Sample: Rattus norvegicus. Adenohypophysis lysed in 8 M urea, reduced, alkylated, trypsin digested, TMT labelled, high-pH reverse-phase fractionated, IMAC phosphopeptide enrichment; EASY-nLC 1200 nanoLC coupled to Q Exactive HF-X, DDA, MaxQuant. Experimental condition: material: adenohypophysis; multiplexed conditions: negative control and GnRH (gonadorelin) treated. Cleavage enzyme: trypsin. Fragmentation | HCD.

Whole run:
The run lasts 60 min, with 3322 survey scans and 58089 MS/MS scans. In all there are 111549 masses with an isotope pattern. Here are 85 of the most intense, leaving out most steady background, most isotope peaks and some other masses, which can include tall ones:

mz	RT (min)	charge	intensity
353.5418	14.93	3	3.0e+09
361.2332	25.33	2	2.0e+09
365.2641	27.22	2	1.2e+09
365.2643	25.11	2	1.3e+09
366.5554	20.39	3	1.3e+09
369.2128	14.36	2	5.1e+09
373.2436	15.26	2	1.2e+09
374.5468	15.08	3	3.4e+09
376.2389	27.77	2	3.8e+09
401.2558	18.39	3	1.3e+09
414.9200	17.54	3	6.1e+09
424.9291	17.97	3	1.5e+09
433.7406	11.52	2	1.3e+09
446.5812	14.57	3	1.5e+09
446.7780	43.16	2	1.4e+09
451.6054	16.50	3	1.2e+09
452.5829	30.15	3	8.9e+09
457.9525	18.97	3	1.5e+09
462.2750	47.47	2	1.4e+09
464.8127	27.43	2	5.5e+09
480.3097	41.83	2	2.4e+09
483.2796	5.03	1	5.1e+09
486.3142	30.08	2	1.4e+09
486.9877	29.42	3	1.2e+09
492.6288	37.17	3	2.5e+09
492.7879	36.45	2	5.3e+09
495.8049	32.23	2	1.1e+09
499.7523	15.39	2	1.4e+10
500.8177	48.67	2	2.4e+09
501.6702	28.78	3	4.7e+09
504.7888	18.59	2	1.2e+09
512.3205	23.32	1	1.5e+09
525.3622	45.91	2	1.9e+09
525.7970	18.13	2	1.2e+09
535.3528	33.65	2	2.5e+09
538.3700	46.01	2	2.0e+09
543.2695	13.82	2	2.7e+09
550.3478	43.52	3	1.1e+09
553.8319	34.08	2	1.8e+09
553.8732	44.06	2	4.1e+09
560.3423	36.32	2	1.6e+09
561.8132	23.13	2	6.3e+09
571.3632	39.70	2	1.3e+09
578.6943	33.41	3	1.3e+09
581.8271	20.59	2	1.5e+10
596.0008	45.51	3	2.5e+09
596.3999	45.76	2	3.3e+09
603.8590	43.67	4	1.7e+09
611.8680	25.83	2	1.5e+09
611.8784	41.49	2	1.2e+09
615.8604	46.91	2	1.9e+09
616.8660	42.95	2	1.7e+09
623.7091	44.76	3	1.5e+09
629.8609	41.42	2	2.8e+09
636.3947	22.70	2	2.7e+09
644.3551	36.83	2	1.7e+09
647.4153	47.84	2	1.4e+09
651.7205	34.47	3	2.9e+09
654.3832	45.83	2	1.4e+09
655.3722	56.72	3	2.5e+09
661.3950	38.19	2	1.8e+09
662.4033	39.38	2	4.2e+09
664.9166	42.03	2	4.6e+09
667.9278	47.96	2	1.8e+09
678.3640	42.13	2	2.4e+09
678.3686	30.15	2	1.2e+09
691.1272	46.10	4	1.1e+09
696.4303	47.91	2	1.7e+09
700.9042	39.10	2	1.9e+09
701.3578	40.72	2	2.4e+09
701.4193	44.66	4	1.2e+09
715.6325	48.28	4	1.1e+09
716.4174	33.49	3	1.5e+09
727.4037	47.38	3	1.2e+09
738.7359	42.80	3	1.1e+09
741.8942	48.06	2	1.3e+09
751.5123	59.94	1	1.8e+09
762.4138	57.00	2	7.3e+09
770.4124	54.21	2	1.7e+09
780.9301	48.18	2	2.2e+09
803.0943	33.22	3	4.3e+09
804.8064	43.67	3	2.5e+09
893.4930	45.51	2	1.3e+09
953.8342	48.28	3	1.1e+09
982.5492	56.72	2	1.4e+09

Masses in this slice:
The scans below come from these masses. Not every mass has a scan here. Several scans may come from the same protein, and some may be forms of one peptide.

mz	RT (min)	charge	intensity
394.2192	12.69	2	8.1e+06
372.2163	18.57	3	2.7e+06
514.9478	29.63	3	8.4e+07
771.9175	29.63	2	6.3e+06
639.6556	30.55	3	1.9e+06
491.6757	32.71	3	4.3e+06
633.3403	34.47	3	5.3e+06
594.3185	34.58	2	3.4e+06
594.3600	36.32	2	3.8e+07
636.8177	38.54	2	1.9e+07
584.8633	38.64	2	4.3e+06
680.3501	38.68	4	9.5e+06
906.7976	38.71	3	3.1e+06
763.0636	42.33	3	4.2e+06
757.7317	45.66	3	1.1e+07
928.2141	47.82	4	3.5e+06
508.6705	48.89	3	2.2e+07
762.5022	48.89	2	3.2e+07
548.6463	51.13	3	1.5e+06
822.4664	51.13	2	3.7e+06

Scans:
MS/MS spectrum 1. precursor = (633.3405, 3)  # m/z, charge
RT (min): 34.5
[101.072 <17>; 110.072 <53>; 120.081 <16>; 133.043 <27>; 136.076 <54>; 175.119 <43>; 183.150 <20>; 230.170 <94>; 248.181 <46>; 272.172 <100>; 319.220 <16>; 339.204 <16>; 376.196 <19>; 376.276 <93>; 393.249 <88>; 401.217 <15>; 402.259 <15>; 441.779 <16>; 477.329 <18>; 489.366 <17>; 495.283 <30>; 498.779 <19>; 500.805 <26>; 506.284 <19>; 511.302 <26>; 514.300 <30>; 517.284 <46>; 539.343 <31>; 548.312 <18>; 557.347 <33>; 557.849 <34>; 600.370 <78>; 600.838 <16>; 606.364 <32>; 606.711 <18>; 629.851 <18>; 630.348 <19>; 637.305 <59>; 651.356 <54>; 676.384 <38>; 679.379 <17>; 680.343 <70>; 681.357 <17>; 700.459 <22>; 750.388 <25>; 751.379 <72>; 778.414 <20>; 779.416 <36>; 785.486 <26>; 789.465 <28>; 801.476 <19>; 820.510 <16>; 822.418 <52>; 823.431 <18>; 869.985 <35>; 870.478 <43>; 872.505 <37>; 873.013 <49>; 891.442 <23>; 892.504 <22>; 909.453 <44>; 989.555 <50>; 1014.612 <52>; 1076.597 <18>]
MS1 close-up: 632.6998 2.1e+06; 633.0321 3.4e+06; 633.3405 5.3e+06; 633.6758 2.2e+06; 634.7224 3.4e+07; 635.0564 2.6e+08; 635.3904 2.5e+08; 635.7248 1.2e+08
Peak identities:
y2	272.172
tag ion	230.170
b5	751.379
b4	680.343
imm. Y	136.076
y5	651.356
imm. H	110.072
b6	822.418
y8	989.555
b3	517.284
b7	909.453
y1	175.119
y6	779.416
y4	514.300
y8++	495.283
b7-H2O	891.442
y7	892.504
y9	1076.597
imm. Q	101.072
y11-H2O++	600.838
internal PLQ	339.204
y3	401.217
Plausible peptides:
1. (+229.16)-DTAYAASPLQHLEPR [very strong]

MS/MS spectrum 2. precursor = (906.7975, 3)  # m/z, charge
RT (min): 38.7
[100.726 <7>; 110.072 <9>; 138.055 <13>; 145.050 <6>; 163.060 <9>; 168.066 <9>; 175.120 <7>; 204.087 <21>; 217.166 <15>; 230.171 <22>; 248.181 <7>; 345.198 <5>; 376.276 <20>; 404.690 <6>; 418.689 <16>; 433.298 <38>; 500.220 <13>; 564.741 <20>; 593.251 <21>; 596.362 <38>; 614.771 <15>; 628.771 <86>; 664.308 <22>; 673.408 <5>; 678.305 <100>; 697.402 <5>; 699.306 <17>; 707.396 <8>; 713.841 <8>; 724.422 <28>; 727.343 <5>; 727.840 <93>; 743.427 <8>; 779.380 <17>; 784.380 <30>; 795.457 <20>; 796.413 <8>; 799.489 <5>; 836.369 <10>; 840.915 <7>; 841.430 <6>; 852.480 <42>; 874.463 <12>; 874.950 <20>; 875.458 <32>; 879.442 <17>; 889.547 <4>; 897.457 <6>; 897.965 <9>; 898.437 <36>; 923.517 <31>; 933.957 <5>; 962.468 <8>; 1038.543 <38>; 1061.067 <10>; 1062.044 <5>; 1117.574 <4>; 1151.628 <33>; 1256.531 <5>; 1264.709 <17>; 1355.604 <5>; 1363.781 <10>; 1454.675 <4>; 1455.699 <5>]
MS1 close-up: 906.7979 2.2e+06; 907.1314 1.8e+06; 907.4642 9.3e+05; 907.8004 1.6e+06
Peak identities:
b10++	678.305
b11++	727.840
b9++	628.771
y6	852.480
y2	433.298
y3	596.362
y8	1038.543
b14++	898.437
y9	1151.628
y7	923.517
b12++	784.380
y4	724.422
tag ion	230.171
b8++	593.251
b7++	564.741
y1	376.276
y5	795.457
b4	699.306
y10	1264.709
b5++	418.689
b6++	500.220
b5	836.369
y11	1363.781
imm. H	110.072
b16++	962.468
y4-NH3	707.396
b9	1256.531
b10	1355.604
b15++	933.957
b1	345.198
b11	1454.675
Plausible peptides:
1. (+229.16)-DGC(+57.02)HHYEGAVVILDAGAQYGK(+229.16) [very strong]

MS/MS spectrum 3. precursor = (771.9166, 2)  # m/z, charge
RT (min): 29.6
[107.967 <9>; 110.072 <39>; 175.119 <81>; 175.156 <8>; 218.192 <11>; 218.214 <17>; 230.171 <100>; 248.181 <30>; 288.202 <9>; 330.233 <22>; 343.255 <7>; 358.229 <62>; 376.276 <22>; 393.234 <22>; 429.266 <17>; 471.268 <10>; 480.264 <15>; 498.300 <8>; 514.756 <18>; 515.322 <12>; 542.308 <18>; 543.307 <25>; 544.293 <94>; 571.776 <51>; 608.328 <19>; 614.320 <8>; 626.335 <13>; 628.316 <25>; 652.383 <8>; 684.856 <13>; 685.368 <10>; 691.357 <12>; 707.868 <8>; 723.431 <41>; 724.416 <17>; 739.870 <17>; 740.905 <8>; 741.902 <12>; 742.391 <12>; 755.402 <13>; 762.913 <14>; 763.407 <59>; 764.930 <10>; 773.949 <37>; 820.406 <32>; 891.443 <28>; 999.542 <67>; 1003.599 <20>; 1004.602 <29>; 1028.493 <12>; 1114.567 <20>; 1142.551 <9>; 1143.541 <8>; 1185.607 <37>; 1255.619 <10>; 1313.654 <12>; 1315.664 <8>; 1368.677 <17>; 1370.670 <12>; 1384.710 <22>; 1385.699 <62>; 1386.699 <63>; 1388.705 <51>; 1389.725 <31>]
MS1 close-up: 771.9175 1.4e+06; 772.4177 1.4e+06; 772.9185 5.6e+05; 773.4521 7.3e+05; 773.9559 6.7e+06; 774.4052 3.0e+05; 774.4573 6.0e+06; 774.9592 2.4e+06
Peak identities:
tag ion	230.171
b3	544.293
y1	175.119
y8	999.542
b1	358.229
p-NH3++	763.407
b8++	571.776
y6	723.431
imm. H	110.072
y10	1185.607
b5	820.406
b6	891.443
b9++	628.316
a1	330.233
y9	1114.567
b7++	514.756
b2	429.266
p-H2O++	762.913
b10++	684.856
y4	515.322
b7	1028.493
b4	691.357
b9	1255.619
y2	288.202
b8	1142.551
y5	652.383
y4-NH3	498.300
Plausible peptides:
1. (+229.16)-QADFEAHNILR [very strong]

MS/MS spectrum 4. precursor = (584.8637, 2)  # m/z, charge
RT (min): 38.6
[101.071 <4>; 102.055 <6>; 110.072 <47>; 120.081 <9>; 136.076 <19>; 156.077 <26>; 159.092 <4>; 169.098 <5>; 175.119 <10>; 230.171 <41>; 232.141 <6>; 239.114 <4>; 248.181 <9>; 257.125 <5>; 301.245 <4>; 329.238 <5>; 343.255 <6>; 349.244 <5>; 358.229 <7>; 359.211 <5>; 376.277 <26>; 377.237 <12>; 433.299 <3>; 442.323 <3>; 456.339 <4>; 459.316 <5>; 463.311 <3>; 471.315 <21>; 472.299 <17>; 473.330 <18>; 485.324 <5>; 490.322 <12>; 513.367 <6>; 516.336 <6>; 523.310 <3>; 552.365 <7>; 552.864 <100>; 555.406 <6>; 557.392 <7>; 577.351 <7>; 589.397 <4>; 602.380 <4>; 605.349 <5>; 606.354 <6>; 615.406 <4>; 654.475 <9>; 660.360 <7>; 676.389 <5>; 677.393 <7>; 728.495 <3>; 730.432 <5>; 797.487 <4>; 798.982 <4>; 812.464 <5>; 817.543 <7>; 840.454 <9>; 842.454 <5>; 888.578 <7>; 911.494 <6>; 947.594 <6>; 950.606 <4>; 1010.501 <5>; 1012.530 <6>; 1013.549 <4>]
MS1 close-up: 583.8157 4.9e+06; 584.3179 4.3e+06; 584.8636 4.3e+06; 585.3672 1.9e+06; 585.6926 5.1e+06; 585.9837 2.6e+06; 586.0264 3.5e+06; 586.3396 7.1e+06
Peak identities:
imm. H	110.072
tag ion	230.171
y1	376.277
y2	490.322
b1	329.238
y3	589.397
a1	301.245
b3	523.310
Plausible peptides:
1. (+229.16)-VHGGVNK(+229.16) [strong]

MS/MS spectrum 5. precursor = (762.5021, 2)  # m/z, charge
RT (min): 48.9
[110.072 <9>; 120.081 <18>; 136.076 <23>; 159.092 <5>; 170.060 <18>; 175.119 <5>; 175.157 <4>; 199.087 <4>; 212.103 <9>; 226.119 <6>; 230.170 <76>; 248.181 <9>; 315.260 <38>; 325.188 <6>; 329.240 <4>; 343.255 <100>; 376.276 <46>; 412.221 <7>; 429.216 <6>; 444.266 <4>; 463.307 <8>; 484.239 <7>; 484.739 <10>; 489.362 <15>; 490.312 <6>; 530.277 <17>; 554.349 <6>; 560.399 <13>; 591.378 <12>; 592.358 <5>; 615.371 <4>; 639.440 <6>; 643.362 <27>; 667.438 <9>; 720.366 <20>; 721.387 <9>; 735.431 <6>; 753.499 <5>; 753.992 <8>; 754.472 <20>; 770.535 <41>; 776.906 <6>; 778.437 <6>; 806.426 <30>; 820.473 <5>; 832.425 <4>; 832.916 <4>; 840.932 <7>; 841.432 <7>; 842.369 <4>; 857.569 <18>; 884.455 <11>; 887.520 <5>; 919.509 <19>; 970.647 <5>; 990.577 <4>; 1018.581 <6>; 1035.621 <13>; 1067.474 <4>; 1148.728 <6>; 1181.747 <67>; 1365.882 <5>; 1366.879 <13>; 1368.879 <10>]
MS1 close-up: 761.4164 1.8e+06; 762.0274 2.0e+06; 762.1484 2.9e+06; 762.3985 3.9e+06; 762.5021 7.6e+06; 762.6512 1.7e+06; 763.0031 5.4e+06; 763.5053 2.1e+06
Peak identities:
b1	343.255
tag ion	230.170
y9	1181.747
y1	376.276
y5	770.535
a1	315.260
b5	754.472
y6	857.569
y2	489.362
y3	560.399
y9++	591.378
internal PN	212.103
b4	667.438
p-NH3++	753.992
internal PNLS	412.221
a4	639.440
b9	1148.728
internal PNL	325.188
b3	554.349
p-H2O++	753.499
y7	970.647
Plausible peptides:
1. (+229.16)-LPNLSPLAIK(+229.16) [very strong]

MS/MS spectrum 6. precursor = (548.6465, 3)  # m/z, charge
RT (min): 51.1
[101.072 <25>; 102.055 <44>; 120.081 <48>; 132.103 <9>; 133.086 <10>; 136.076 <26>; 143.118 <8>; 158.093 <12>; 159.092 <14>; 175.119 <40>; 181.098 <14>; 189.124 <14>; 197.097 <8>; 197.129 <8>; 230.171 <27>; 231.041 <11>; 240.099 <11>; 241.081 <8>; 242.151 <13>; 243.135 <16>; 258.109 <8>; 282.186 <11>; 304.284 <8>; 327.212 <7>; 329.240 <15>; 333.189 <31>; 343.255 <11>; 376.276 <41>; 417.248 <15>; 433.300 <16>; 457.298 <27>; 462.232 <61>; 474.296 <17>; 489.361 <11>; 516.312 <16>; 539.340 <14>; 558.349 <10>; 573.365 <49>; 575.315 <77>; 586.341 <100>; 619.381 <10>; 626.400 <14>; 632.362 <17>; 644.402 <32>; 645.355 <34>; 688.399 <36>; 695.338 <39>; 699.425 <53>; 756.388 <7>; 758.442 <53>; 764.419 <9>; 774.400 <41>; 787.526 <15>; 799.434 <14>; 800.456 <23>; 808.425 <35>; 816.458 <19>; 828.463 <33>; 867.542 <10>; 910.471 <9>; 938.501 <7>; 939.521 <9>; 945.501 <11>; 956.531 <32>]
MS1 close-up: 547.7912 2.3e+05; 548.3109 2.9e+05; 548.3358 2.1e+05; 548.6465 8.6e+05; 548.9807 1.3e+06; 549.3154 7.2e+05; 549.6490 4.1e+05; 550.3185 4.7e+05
Peak identities:
b3	586.341
y5	575.315
y4	462.232
b4	699.425
imm. E	102.055
y1	175.119
y6	688.399
b5	828.463
b6	956.531
y3	333.189
b2	457.298
tag ion	230.171
imm. Q	101.072
y7	816.458
b1	329.240
y7-NH3	799.434
y1-NH3	158.093
y8	945.501
a3	558.349
Plausible peptides:
1. (+229.16)-VQELEQLIESAR [very strong]

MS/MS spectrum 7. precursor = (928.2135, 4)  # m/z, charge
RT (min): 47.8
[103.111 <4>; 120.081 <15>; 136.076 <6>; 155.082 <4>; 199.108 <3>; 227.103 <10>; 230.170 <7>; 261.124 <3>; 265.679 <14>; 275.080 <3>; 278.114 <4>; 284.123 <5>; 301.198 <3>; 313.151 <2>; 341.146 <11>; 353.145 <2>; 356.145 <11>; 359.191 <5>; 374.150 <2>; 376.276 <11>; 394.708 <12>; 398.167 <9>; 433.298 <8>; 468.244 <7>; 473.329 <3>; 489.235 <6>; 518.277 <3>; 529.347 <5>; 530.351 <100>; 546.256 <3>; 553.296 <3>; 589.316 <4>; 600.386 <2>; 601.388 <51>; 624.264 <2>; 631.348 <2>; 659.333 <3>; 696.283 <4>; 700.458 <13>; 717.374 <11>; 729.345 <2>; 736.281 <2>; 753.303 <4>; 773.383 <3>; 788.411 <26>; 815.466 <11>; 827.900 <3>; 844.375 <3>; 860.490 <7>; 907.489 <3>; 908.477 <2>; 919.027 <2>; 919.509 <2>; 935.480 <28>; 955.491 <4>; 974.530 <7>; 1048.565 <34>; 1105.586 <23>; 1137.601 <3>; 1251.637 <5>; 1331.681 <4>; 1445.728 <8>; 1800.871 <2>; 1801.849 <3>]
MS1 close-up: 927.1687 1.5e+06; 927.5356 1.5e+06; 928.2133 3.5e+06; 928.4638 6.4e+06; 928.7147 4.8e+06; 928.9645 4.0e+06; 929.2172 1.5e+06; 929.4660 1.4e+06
Peak identities:
y3	530.351
y4	601.388
b8	1048.565
b7	935.480
b6	788.411
b9	1105.586
imm. F	120.081
y3++	265.679
y5	700.458
b5	717.374
internal PEE	356.145
internal PEN	341.146
y1	376.276
internal PE	227.103
internal GPEN	398.167
b12	1445.728
y2	433.298
y6	860.490
tag ion	230.170
y7	974.530
imm. Y	136.076
internal PYLD	489.235
internal GPE	284.123
y9	1251.637
internal PENPEE	696.283
b11	1331.681
internal NY	278.114
internal GP	155.082
b4	589.316
y15++	955.491
a7	907.489
internal PY	261.124
y4++	301.198
internal PYLDG	546.256
internal NC(+57.02)	275.080
y8	1137.601
internal PE-CO	199.108
b3	518.277
b15	1800.871
internal NC(+57.02)V	374.150
internal PEEPYL	729.345
Plausible peptides:
1. (+229.16)-NSSAQAFLGPENPEEPYLDGINYNC(+57.02)VAPGK(+229.16) [very strong]

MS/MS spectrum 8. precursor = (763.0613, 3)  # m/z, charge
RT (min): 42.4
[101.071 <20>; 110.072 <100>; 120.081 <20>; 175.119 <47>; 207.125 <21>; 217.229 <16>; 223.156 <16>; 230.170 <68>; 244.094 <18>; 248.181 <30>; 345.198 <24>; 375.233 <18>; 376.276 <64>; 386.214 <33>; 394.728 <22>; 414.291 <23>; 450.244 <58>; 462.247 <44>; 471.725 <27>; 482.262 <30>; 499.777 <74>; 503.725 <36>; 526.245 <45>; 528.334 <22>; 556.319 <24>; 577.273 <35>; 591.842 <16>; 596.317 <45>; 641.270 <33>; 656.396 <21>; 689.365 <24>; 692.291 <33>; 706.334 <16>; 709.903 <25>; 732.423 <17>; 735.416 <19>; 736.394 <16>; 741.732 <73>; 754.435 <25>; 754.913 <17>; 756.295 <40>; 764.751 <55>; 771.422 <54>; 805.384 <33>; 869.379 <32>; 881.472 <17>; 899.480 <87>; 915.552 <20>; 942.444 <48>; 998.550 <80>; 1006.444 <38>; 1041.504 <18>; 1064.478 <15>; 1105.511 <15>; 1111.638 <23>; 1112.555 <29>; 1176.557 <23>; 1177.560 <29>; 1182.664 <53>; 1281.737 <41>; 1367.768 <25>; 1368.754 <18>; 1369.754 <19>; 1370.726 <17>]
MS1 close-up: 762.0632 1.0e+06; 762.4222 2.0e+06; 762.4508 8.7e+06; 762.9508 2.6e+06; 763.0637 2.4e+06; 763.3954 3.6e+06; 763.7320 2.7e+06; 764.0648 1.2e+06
Peak identities:
imm. H	110.072
b6	899.480
b7	998.550
p-CH4SO+++	741.732
tag ion	230.170
b5	771.422
b9	1182.664
y8-CH4SO	942.444
y1	175.119
y4	526.245
y4-CH4SO	462.247
b10	1281.737
y6	756.295
y8	1006.444
y8++	503.725
y5-CH4SO	577.273
y7-CH4SO	805.384
y5	641.270
y7	869.379
y10-CH4SO	1112.555
y10 isotope	1177.560
y8-CH4SO++	471.725
b11++	709.903
y10	1176.557
b2	414.291
b8	1111.638
b3	528.334
b4	656.396
imm. Q	101.071
imm. F	120.081
internal QD	244.094
b14++	881.472
y9	1105.511
Plausible peptides:
1. (+229.16)-ALNQDQVIAVHIDN(+0.98)GFM(+15.99)R [very strong]

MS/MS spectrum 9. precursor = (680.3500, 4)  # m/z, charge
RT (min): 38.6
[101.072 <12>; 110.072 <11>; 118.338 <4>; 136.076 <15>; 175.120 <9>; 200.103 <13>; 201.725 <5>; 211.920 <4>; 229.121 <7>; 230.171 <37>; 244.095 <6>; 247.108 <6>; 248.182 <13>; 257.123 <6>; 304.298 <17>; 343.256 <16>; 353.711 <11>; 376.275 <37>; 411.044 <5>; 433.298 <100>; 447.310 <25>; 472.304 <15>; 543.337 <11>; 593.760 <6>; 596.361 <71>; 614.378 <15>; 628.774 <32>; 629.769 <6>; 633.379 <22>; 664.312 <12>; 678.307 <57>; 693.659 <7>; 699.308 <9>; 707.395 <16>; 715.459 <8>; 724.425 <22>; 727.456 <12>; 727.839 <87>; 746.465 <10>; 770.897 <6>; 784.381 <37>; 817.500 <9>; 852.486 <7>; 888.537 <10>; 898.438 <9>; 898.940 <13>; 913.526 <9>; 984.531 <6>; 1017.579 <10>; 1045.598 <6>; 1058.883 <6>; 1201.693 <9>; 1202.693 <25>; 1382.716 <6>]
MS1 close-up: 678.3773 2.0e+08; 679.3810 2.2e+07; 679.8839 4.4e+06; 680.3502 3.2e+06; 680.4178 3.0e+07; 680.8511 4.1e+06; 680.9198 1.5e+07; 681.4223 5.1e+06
The same neutral mass as scan 2, in a different charge state and at about the same time. Recurring here: that scan's b11++, b12++, b14++, y1, y2, y3, y4 and y6.
Peak identities:
y2	433.298
b11++	727.839
y3	596.361
b10++	678.307
b12++	784.381
tag ion	230.171
y1	376.275
b9++	628.774
y4	724.425
y4-NH3	707.395
imm. Y	136.076
internal AQ	200.103
b14++ isotope	898.940
imm. Q	101.072
imm. H	110.072
b14++	898.438
b4	699.308
y6	852.486
internal LD	229.121
internal GAQ	257.123
internal DAG	244.095
Plausible peptides:
1. (+229.16)-DGC(+57.02)HHYEGAVVILDAGAQYGK(+229.16) [very strong]
Another precursor seems to contribute: (+229.16)-LEAALGEAK(+229.16) [z=2] - b3 543.337, y4 633.379, b5 727.456, y5 746.465, y6 817.500, y7 888.537, b7 913.526, y8 1017.579

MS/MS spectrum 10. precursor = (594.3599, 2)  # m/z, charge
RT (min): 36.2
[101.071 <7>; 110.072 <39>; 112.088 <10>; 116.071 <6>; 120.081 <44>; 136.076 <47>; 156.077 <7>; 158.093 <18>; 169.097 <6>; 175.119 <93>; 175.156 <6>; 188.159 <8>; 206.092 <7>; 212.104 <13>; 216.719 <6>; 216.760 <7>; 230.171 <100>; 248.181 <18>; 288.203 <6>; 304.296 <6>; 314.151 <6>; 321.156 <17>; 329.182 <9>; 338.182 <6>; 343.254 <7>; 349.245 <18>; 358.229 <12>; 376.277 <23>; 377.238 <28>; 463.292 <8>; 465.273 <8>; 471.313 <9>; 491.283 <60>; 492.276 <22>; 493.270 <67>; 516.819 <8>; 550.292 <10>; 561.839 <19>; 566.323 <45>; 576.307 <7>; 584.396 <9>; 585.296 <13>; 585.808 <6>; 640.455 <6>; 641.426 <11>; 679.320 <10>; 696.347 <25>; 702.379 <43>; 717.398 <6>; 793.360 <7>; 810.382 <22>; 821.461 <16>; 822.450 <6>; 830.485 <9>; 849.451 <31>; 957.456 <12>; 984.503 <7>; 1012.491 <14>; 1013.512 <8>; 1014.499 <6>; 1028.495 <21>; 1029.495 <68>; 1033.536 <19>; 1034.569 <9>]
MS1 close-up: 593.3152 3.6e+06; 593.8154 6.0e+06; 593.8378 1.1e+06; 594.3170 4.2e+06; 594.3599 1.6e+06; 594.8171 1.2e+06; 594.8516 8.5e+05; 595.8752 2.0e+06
Peak identities:
tag ion	230.171
y1	175.119
imm. F	120.081
y1-NH3	158.093
b1	358.229
b4	641.426
imm. R-NH3	112.088
b2	471.313
b3	584.396
y7	830.485
imm. Q	101.071
y6	717.398
Plausible peptides:
1. (+229.16)-QIIGPFQR [weak]

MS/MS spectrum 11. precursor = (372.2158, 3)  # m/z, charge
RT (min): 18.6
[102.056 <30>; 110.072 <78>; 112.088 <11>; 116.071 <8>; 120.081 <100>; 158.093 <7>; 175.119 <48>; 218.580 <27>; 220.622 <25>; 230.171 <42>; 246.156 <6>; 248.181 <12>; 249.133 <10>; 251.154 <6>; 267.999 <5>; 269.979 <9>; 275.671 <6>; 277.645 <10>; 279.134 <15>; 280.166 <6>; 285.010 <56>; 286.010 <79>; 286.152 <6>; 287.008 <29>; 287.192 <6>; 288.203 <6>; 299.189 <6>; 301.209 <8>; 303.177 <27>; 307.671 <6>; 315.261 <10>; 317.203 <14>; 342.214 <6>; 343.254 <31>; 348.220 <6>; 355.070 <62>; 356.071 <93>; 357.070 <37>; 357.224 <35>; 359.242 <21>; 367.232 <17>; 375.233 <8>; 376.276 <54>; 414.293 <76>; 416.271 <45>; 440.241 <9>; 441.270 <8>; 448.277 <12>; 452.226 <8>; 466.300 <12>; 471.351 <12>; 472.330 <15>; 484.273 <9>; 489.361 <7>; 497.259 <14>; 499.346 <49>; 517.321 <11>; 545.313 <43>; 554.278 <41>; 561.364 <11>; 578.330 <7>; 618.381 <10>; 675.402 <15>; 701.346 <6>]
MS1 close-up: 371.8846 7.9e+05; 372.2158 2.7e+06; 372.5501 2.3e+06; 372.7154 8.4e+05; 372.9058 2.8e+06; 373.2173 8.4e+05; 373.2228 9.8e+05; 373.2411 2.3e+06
Peak identities:
imm. F	120.081
imm. H	110.072
b2	414.293
y1	175.119
tag ion	230.171
y5	554.278
b1	343.254
y2	303.177
y3++	220.622
b5	675.402
y4	497.259
imm. R-NH3	112.088
b3	561.364
y4++	249.133
a1	315.261
y5++	277.645
b4	618.381
y3	440.241
y1-NH3	158.093
y2-NH3	286.152
y6	701.346
Plausible peptides:
1. (+229.16)-IAFGGHQR [very strong]

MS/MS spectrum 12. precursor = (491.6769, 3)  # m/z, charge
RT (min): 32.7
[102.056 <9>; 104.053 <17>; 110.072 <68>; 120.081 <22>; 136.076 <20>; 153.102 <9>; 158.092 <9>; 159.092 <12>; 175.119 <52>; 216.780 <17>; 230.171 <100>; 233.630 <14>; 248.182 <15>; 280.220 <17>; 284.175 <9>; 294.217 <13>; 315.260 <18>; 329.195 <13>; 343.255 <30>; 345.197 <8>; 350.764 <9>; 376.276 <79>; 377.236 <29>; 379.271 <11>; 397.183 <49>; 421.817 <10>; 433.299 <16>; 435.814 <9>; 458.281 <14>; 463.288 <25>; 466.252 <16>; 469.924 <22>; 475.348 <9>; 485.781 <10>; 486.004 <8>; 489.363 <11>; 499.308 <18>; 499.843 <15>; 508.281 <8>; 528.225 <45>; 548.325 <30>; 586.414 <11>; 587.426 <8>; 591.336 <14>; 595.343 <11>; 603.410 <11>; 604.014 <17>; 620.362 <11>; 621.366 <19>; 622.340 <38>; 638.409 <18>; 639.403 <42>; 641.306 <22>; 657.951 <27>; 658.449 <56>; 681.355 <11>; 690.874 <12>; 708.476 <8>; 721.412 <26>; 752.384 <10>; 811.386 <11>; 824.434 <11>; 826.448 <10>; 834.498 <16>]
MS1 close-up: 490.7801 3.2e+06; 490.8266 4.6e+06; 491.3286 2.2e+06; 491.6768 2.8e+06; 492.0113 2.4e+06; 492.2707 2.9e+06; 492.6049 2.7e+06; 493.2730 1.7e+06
Peak identities:
tag ion	230.171
y1	376.276
b5++	499.843
b1++	294.217
b3++	379.271
y3	603.410
b4++	435.814
b2++	350.764
y2	475.348
p-NH3+++	486.004
b1	587.426
Plausible peptides:
1. (+229.16)-K(+229.16)LGIQVK(+229.16) [strong]

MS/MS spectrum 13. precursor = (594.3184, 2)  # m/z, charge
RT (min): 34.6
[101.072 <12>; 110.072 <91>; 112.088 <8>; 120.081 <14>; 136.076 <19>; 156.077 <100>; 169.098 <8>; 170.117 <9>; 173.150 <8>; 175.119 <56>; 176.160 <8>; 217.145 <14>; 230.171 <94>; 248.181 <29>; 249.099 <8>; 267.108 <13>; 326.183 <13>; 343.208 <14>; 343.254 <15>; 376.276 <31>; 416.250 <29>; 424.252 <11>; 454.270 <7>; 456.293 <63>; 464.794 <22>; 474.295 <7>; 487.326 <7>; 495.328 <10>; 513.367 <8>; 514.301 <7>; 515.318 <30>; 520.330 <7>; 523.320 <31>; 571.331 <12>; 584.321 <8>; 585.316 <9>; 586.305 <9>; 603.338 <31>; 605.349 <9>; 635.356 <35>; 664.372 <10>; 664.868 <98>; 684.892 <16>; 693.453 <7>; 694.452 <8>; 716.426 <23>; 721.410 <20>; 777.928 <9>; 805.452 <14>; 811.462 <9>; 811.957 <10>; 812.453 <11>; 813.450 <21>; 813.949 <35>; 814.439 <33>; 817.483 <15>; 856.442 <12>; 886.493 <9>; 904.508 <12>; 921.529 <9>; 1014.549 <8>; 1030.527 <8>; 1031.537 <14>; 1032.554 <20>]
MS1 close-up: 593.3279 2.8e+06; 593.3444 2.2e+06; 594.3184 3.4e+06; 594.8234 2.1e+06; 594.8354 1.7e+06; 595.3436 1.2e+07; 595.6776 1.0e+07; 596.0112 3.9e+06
Peak identities:
y1	156.077
tag ion	230.171
imm. H	110.072
b3	603.338
b4	716.426
b7	1032.554
b1	343.254
b5	817.483
y2-NH3	267.108
b6	904.508
imm. Q	101.072
p-H2O++	585.316
b6-H2O	886.493
b7-H2O	1014.549
b2	474.295
Plausible peptides:
1. (+229.16)-LMEITSQH [very strong]

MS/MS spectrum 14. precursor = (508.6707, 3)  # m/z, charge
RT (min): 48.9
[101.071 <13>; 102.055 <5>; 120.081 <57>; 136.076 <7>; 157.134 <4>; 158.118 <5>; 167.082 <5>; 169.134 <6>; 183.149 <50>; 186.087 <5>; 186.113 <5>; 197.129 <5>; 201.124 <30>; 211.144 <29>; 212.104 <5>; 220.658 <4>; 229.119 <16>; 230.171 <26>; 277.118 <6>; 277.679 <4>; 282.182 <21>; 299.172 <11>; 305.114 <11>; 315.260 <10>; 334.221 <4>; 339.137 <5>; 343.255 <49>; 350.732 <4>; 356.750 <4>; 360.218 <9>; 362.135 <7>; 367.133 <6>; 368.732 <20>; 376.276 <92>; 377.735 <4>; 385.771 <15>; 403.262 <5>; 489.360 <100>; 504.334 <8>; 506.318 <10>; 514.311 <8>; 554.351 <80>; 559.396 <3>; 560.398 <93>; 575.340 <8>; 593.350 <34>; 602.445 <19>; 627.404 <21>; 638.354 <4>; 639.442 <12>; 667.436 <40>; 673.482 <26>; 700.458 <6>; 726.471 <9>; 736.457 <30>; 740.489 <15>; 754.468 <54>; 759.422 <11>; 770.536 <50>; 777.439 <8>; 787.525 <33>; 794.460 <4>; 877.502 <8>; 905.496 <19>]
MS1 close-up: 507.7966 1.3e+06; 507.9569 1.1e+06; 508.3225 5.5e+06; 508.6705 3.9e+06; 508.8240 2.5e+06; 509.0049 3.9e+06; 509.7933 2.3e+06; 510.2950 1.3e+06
The same neutral mass as scan 5, at another charge and at about the same time. Shared peaks include that scan's b1, b3, b4, b5, y1, y2, y3 and y5.
Peak identities:
y2	489.360
y3	560.398
y1	376.276
b3	554.351
b5	754.468
y5	770.536
internal PL-CO	183.149
b1	343.255
b4	667.436
internal LS	201.124
b5-H2O	736.457
internal PL	211.144
y4	673.482
tag ion	230.171
internal PLA	282.182
y5++	385.771
a4	639.442
a1	315.260
a5	726.471
internal PN	212.104
Plausible peptides:
1. (+229.16)-LPNLSPLAIK(+229.16) [very strong]

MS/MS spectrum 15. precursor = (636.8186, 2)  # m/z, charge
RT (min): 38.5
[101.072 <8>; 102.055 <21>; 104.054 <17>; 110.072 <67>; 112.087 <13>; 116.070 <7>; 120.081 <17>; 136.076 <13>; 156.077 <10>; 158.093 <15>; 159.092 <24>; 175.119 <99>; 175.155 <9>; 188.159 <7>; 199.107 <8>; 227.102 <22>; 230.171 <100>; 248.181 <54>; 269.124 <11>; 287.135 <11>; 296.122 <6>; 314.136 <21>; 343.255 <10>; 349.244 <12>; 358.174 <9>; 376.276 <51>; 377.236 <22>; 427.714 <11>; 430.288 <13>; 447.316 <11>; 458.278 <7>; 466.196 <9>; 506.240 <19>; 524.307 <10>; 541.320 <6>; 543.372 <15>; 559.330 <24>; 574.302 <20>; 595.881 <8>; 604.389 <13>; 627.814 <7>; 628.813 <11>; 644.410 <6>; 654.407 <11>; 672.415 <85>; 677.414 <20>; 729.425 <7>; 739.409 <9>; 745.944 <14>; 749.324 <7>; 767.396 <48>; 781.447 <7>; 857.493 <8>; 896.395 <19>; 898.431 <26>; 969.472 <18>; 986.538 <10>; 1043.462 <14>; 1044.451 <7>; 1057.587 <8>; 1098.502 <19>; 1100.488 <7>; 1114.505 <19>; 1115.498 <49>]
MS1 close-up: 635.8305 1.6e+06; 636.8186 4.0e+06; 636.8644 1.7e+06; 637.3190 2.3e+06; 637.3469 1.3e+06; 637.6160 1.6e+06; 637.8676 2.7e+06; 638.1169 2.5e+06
Peak identities:
tag ion	230.171
y1	175.119
b4	767.396
b5	898.431
b1	377.236
imm. E	102.055
y4	506.240
b7	1098.502
y7	896.395
b6	969.472
imm. M	104.054
imm. F	120.081
y1-NH3	158.093
imm. R-NH3	112.087
a1	349.244
y2-NH3	287.135
b2	524.307
y3-NH3	358.174
p-H2O++	627.814
y6	749.324
Plausible peptides:
1. (+229.16)-FFNEMAER [very strong]

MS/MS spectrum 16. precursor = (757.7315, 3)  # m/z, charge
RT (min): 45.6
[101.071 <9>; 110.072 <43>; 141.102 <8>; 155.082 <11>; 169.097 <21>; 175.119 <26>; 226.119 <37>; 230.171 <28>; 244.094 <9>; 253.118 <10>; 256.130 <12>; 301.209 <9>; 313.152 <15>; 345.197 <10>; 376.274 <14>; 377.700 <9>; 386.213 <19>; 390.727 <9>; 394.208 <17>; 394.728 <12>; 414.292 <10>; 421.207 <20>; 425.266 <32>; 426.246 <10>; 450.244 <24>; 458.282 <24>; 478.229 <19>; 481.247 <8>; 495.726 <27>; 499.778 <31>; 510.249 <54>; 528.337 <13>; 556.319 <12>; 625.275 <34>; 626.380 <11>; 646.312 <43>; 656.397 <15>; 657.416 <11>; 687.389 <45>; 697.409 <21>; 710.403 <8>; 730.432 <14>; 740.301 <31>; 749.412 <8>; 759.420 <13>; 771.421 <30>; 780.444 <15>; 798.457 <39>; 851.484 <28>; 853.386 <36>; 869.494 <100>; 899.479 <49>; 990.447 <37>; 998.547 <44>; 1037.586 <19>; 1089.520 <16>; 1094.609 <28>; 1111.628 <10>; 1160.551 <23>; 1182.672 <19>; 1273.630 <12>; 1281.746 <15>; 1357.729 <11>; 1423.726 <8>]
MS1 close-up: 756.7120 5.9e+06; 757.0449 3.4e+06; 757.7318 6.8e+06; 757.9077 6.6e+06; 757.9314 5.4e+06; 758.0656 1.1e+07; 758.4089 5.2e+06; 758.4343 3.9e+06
Against scan 8, the neutral mass is about 15.99 Da lighter. Recurring here: that scan's b4, b5, b6, b7, b8, b9, b10 and y1. Moved by the same mass: scan 8's y4 to 510.249, y5 to 625.275, y6 to 740.301, y7 to 853.386, y8 to 990.447.
Peak identities:
y4	510.249
b6	899.479
b7	998.547
imm. H	110.072
y8	990.447
y7	853.386
y5	625.275
y6	740.301
b5	771.421
b8-NH3	1094.609
tag ion	230.171
y8++	495.726
y1	175.119
y10	1160.551
b9	1182.672
y9	1089.520
b4	656.397
b10	1281.746
b3	528.337
y11	1273.630
b2	414.292
b8	1111.628
imm. Q	101.071
internal QD	244.094
b1	301.209
Plausible peptides:
1. (+229.16)-ALNQDQVIAVHIDN(+0.98)GFMR [very strong]

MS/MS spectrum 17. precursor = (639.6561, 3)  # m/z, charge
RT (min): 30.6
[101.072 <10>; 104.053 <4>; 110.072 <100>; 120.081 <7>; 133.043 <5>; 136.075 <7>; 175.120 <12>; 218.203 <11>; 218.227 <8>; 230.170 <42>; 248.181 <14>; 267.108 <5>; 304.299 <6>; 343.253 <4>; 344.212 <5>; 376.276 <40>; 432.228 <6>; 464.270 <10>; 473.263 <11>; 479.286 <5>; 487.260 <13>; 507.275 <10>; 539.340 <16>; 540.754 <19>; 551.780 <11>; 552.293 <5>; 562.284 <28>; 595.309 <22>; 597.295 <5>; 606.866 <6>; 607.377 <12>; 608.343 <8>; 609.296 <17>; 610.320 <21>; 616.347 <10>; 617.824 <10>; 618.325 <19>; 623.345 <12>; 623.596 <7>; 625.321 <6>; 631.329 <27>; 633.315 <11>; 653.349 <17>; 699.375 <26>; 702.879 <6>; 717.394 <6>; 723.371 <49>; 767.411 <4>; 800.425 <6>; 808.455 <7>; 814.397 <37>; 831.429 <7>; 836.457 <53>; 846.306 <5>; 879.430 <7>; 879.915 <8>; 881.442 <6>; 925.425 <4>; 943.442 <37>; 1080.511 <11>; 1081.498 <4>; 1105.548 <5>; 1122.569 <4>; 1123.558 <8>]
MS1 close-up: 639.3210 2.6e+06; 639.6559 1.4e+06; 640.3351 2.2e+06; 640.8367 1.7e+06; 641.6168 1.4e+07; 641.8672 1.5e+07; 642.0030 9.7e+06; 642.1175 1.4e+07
Peak identities: -
Plausible peptides: unidentified

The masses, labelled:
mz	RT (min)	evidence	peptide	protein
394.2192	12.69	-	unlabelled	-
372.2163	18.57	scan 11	(+229.16)-IAFGGHQR	Smc1a
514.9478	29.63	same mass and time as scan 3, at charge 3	(+229.16)-QADFEAHNILR	Gmps
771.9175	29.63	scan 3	(+229.16)-QADFEAHNILR	Gmps
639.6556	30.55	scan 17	unlabelled	-
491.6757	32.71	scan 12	(+229.16)-K(+229.16)LGIQVK(+229.16)	Gmps
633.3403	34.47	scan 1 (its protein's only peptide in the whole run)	(+229.16)-DTAYAASPLQHLEPR	Fbxl17l1 (rests on one peptide)
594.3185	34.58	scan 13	(+229.16)-LMEITSQH	Gmps
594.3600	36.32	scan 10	(+229.16)-QIIGPFQR (uncertain)	Smc1a, if the peptide is right
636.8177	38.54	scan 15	(+229.16)-FFNEMAER	Sgsm1
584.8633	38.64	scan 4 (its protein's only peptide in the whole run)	(+229.16)-VHGGVNK(+229.16)	Tp73 (rests on one peptide)
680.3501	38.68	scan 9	(+229.16)-DGC(+57.02)HHYEGAVVILDAGAQYGK(+229.16)	Gmps
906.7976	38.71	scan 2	(+229.16)-DGC(+57.02)HHYEGAVVILDAGAQYGK(+229.16)	Gmps
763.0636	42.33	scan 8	(+229.16)-ALNQDQVIAVHIDN(+0.98)GFM(+15.99)R	Gmps
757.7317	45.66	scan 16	(+229.16)-ALNQDQVIAVHIDN(+0.98)GFMR	Gmps
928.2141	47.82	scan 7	(+229.16)-NSSAQAFLGPENPEEPYLDGINYNC(+57.02)VAPGK(+229.16)	Smc1a
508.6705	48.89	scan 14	(+229.16)-LPNLSPLAIK(+229.16)	Sgsm1
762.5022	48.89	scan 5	(+229.16)-LPNLSPLAIK(+229.16)	Sgsm1
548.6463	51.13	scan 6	(+229.16)-VQELEQLIESAR	Sgsm1
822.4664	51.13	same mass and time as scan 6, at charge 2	(+229.16)-VQELEQLIESAR	Sgsm1

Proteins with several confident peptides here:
- Scans 2, 3, 8, 9, 12, 13 and 16: 5 peptides of GMP synthase [glutamine-hydrolyzing] (Gmps, Q4V7C6). These scans cover residues 19-39, 259-276, 289-295, 498-505 and 590-600 of its 693 residues.
- Scans 5, 6, 14 and 15: 3 peptides of Small G protein signaling modulator 1 (Sgsm1, A0A8I6A6E1). These scans cover residues 91-102, 118-127 and 1117-1124 of its 1148 residues.
- Scans 7 and 11: 2 peptides of Structural maintenance of chromosomes protein 1A (Smc1a, Q9Z1M9). These scans cover residues 628-635 and 1091-1120 of its 1233 residues. Scan 10 may belong here too.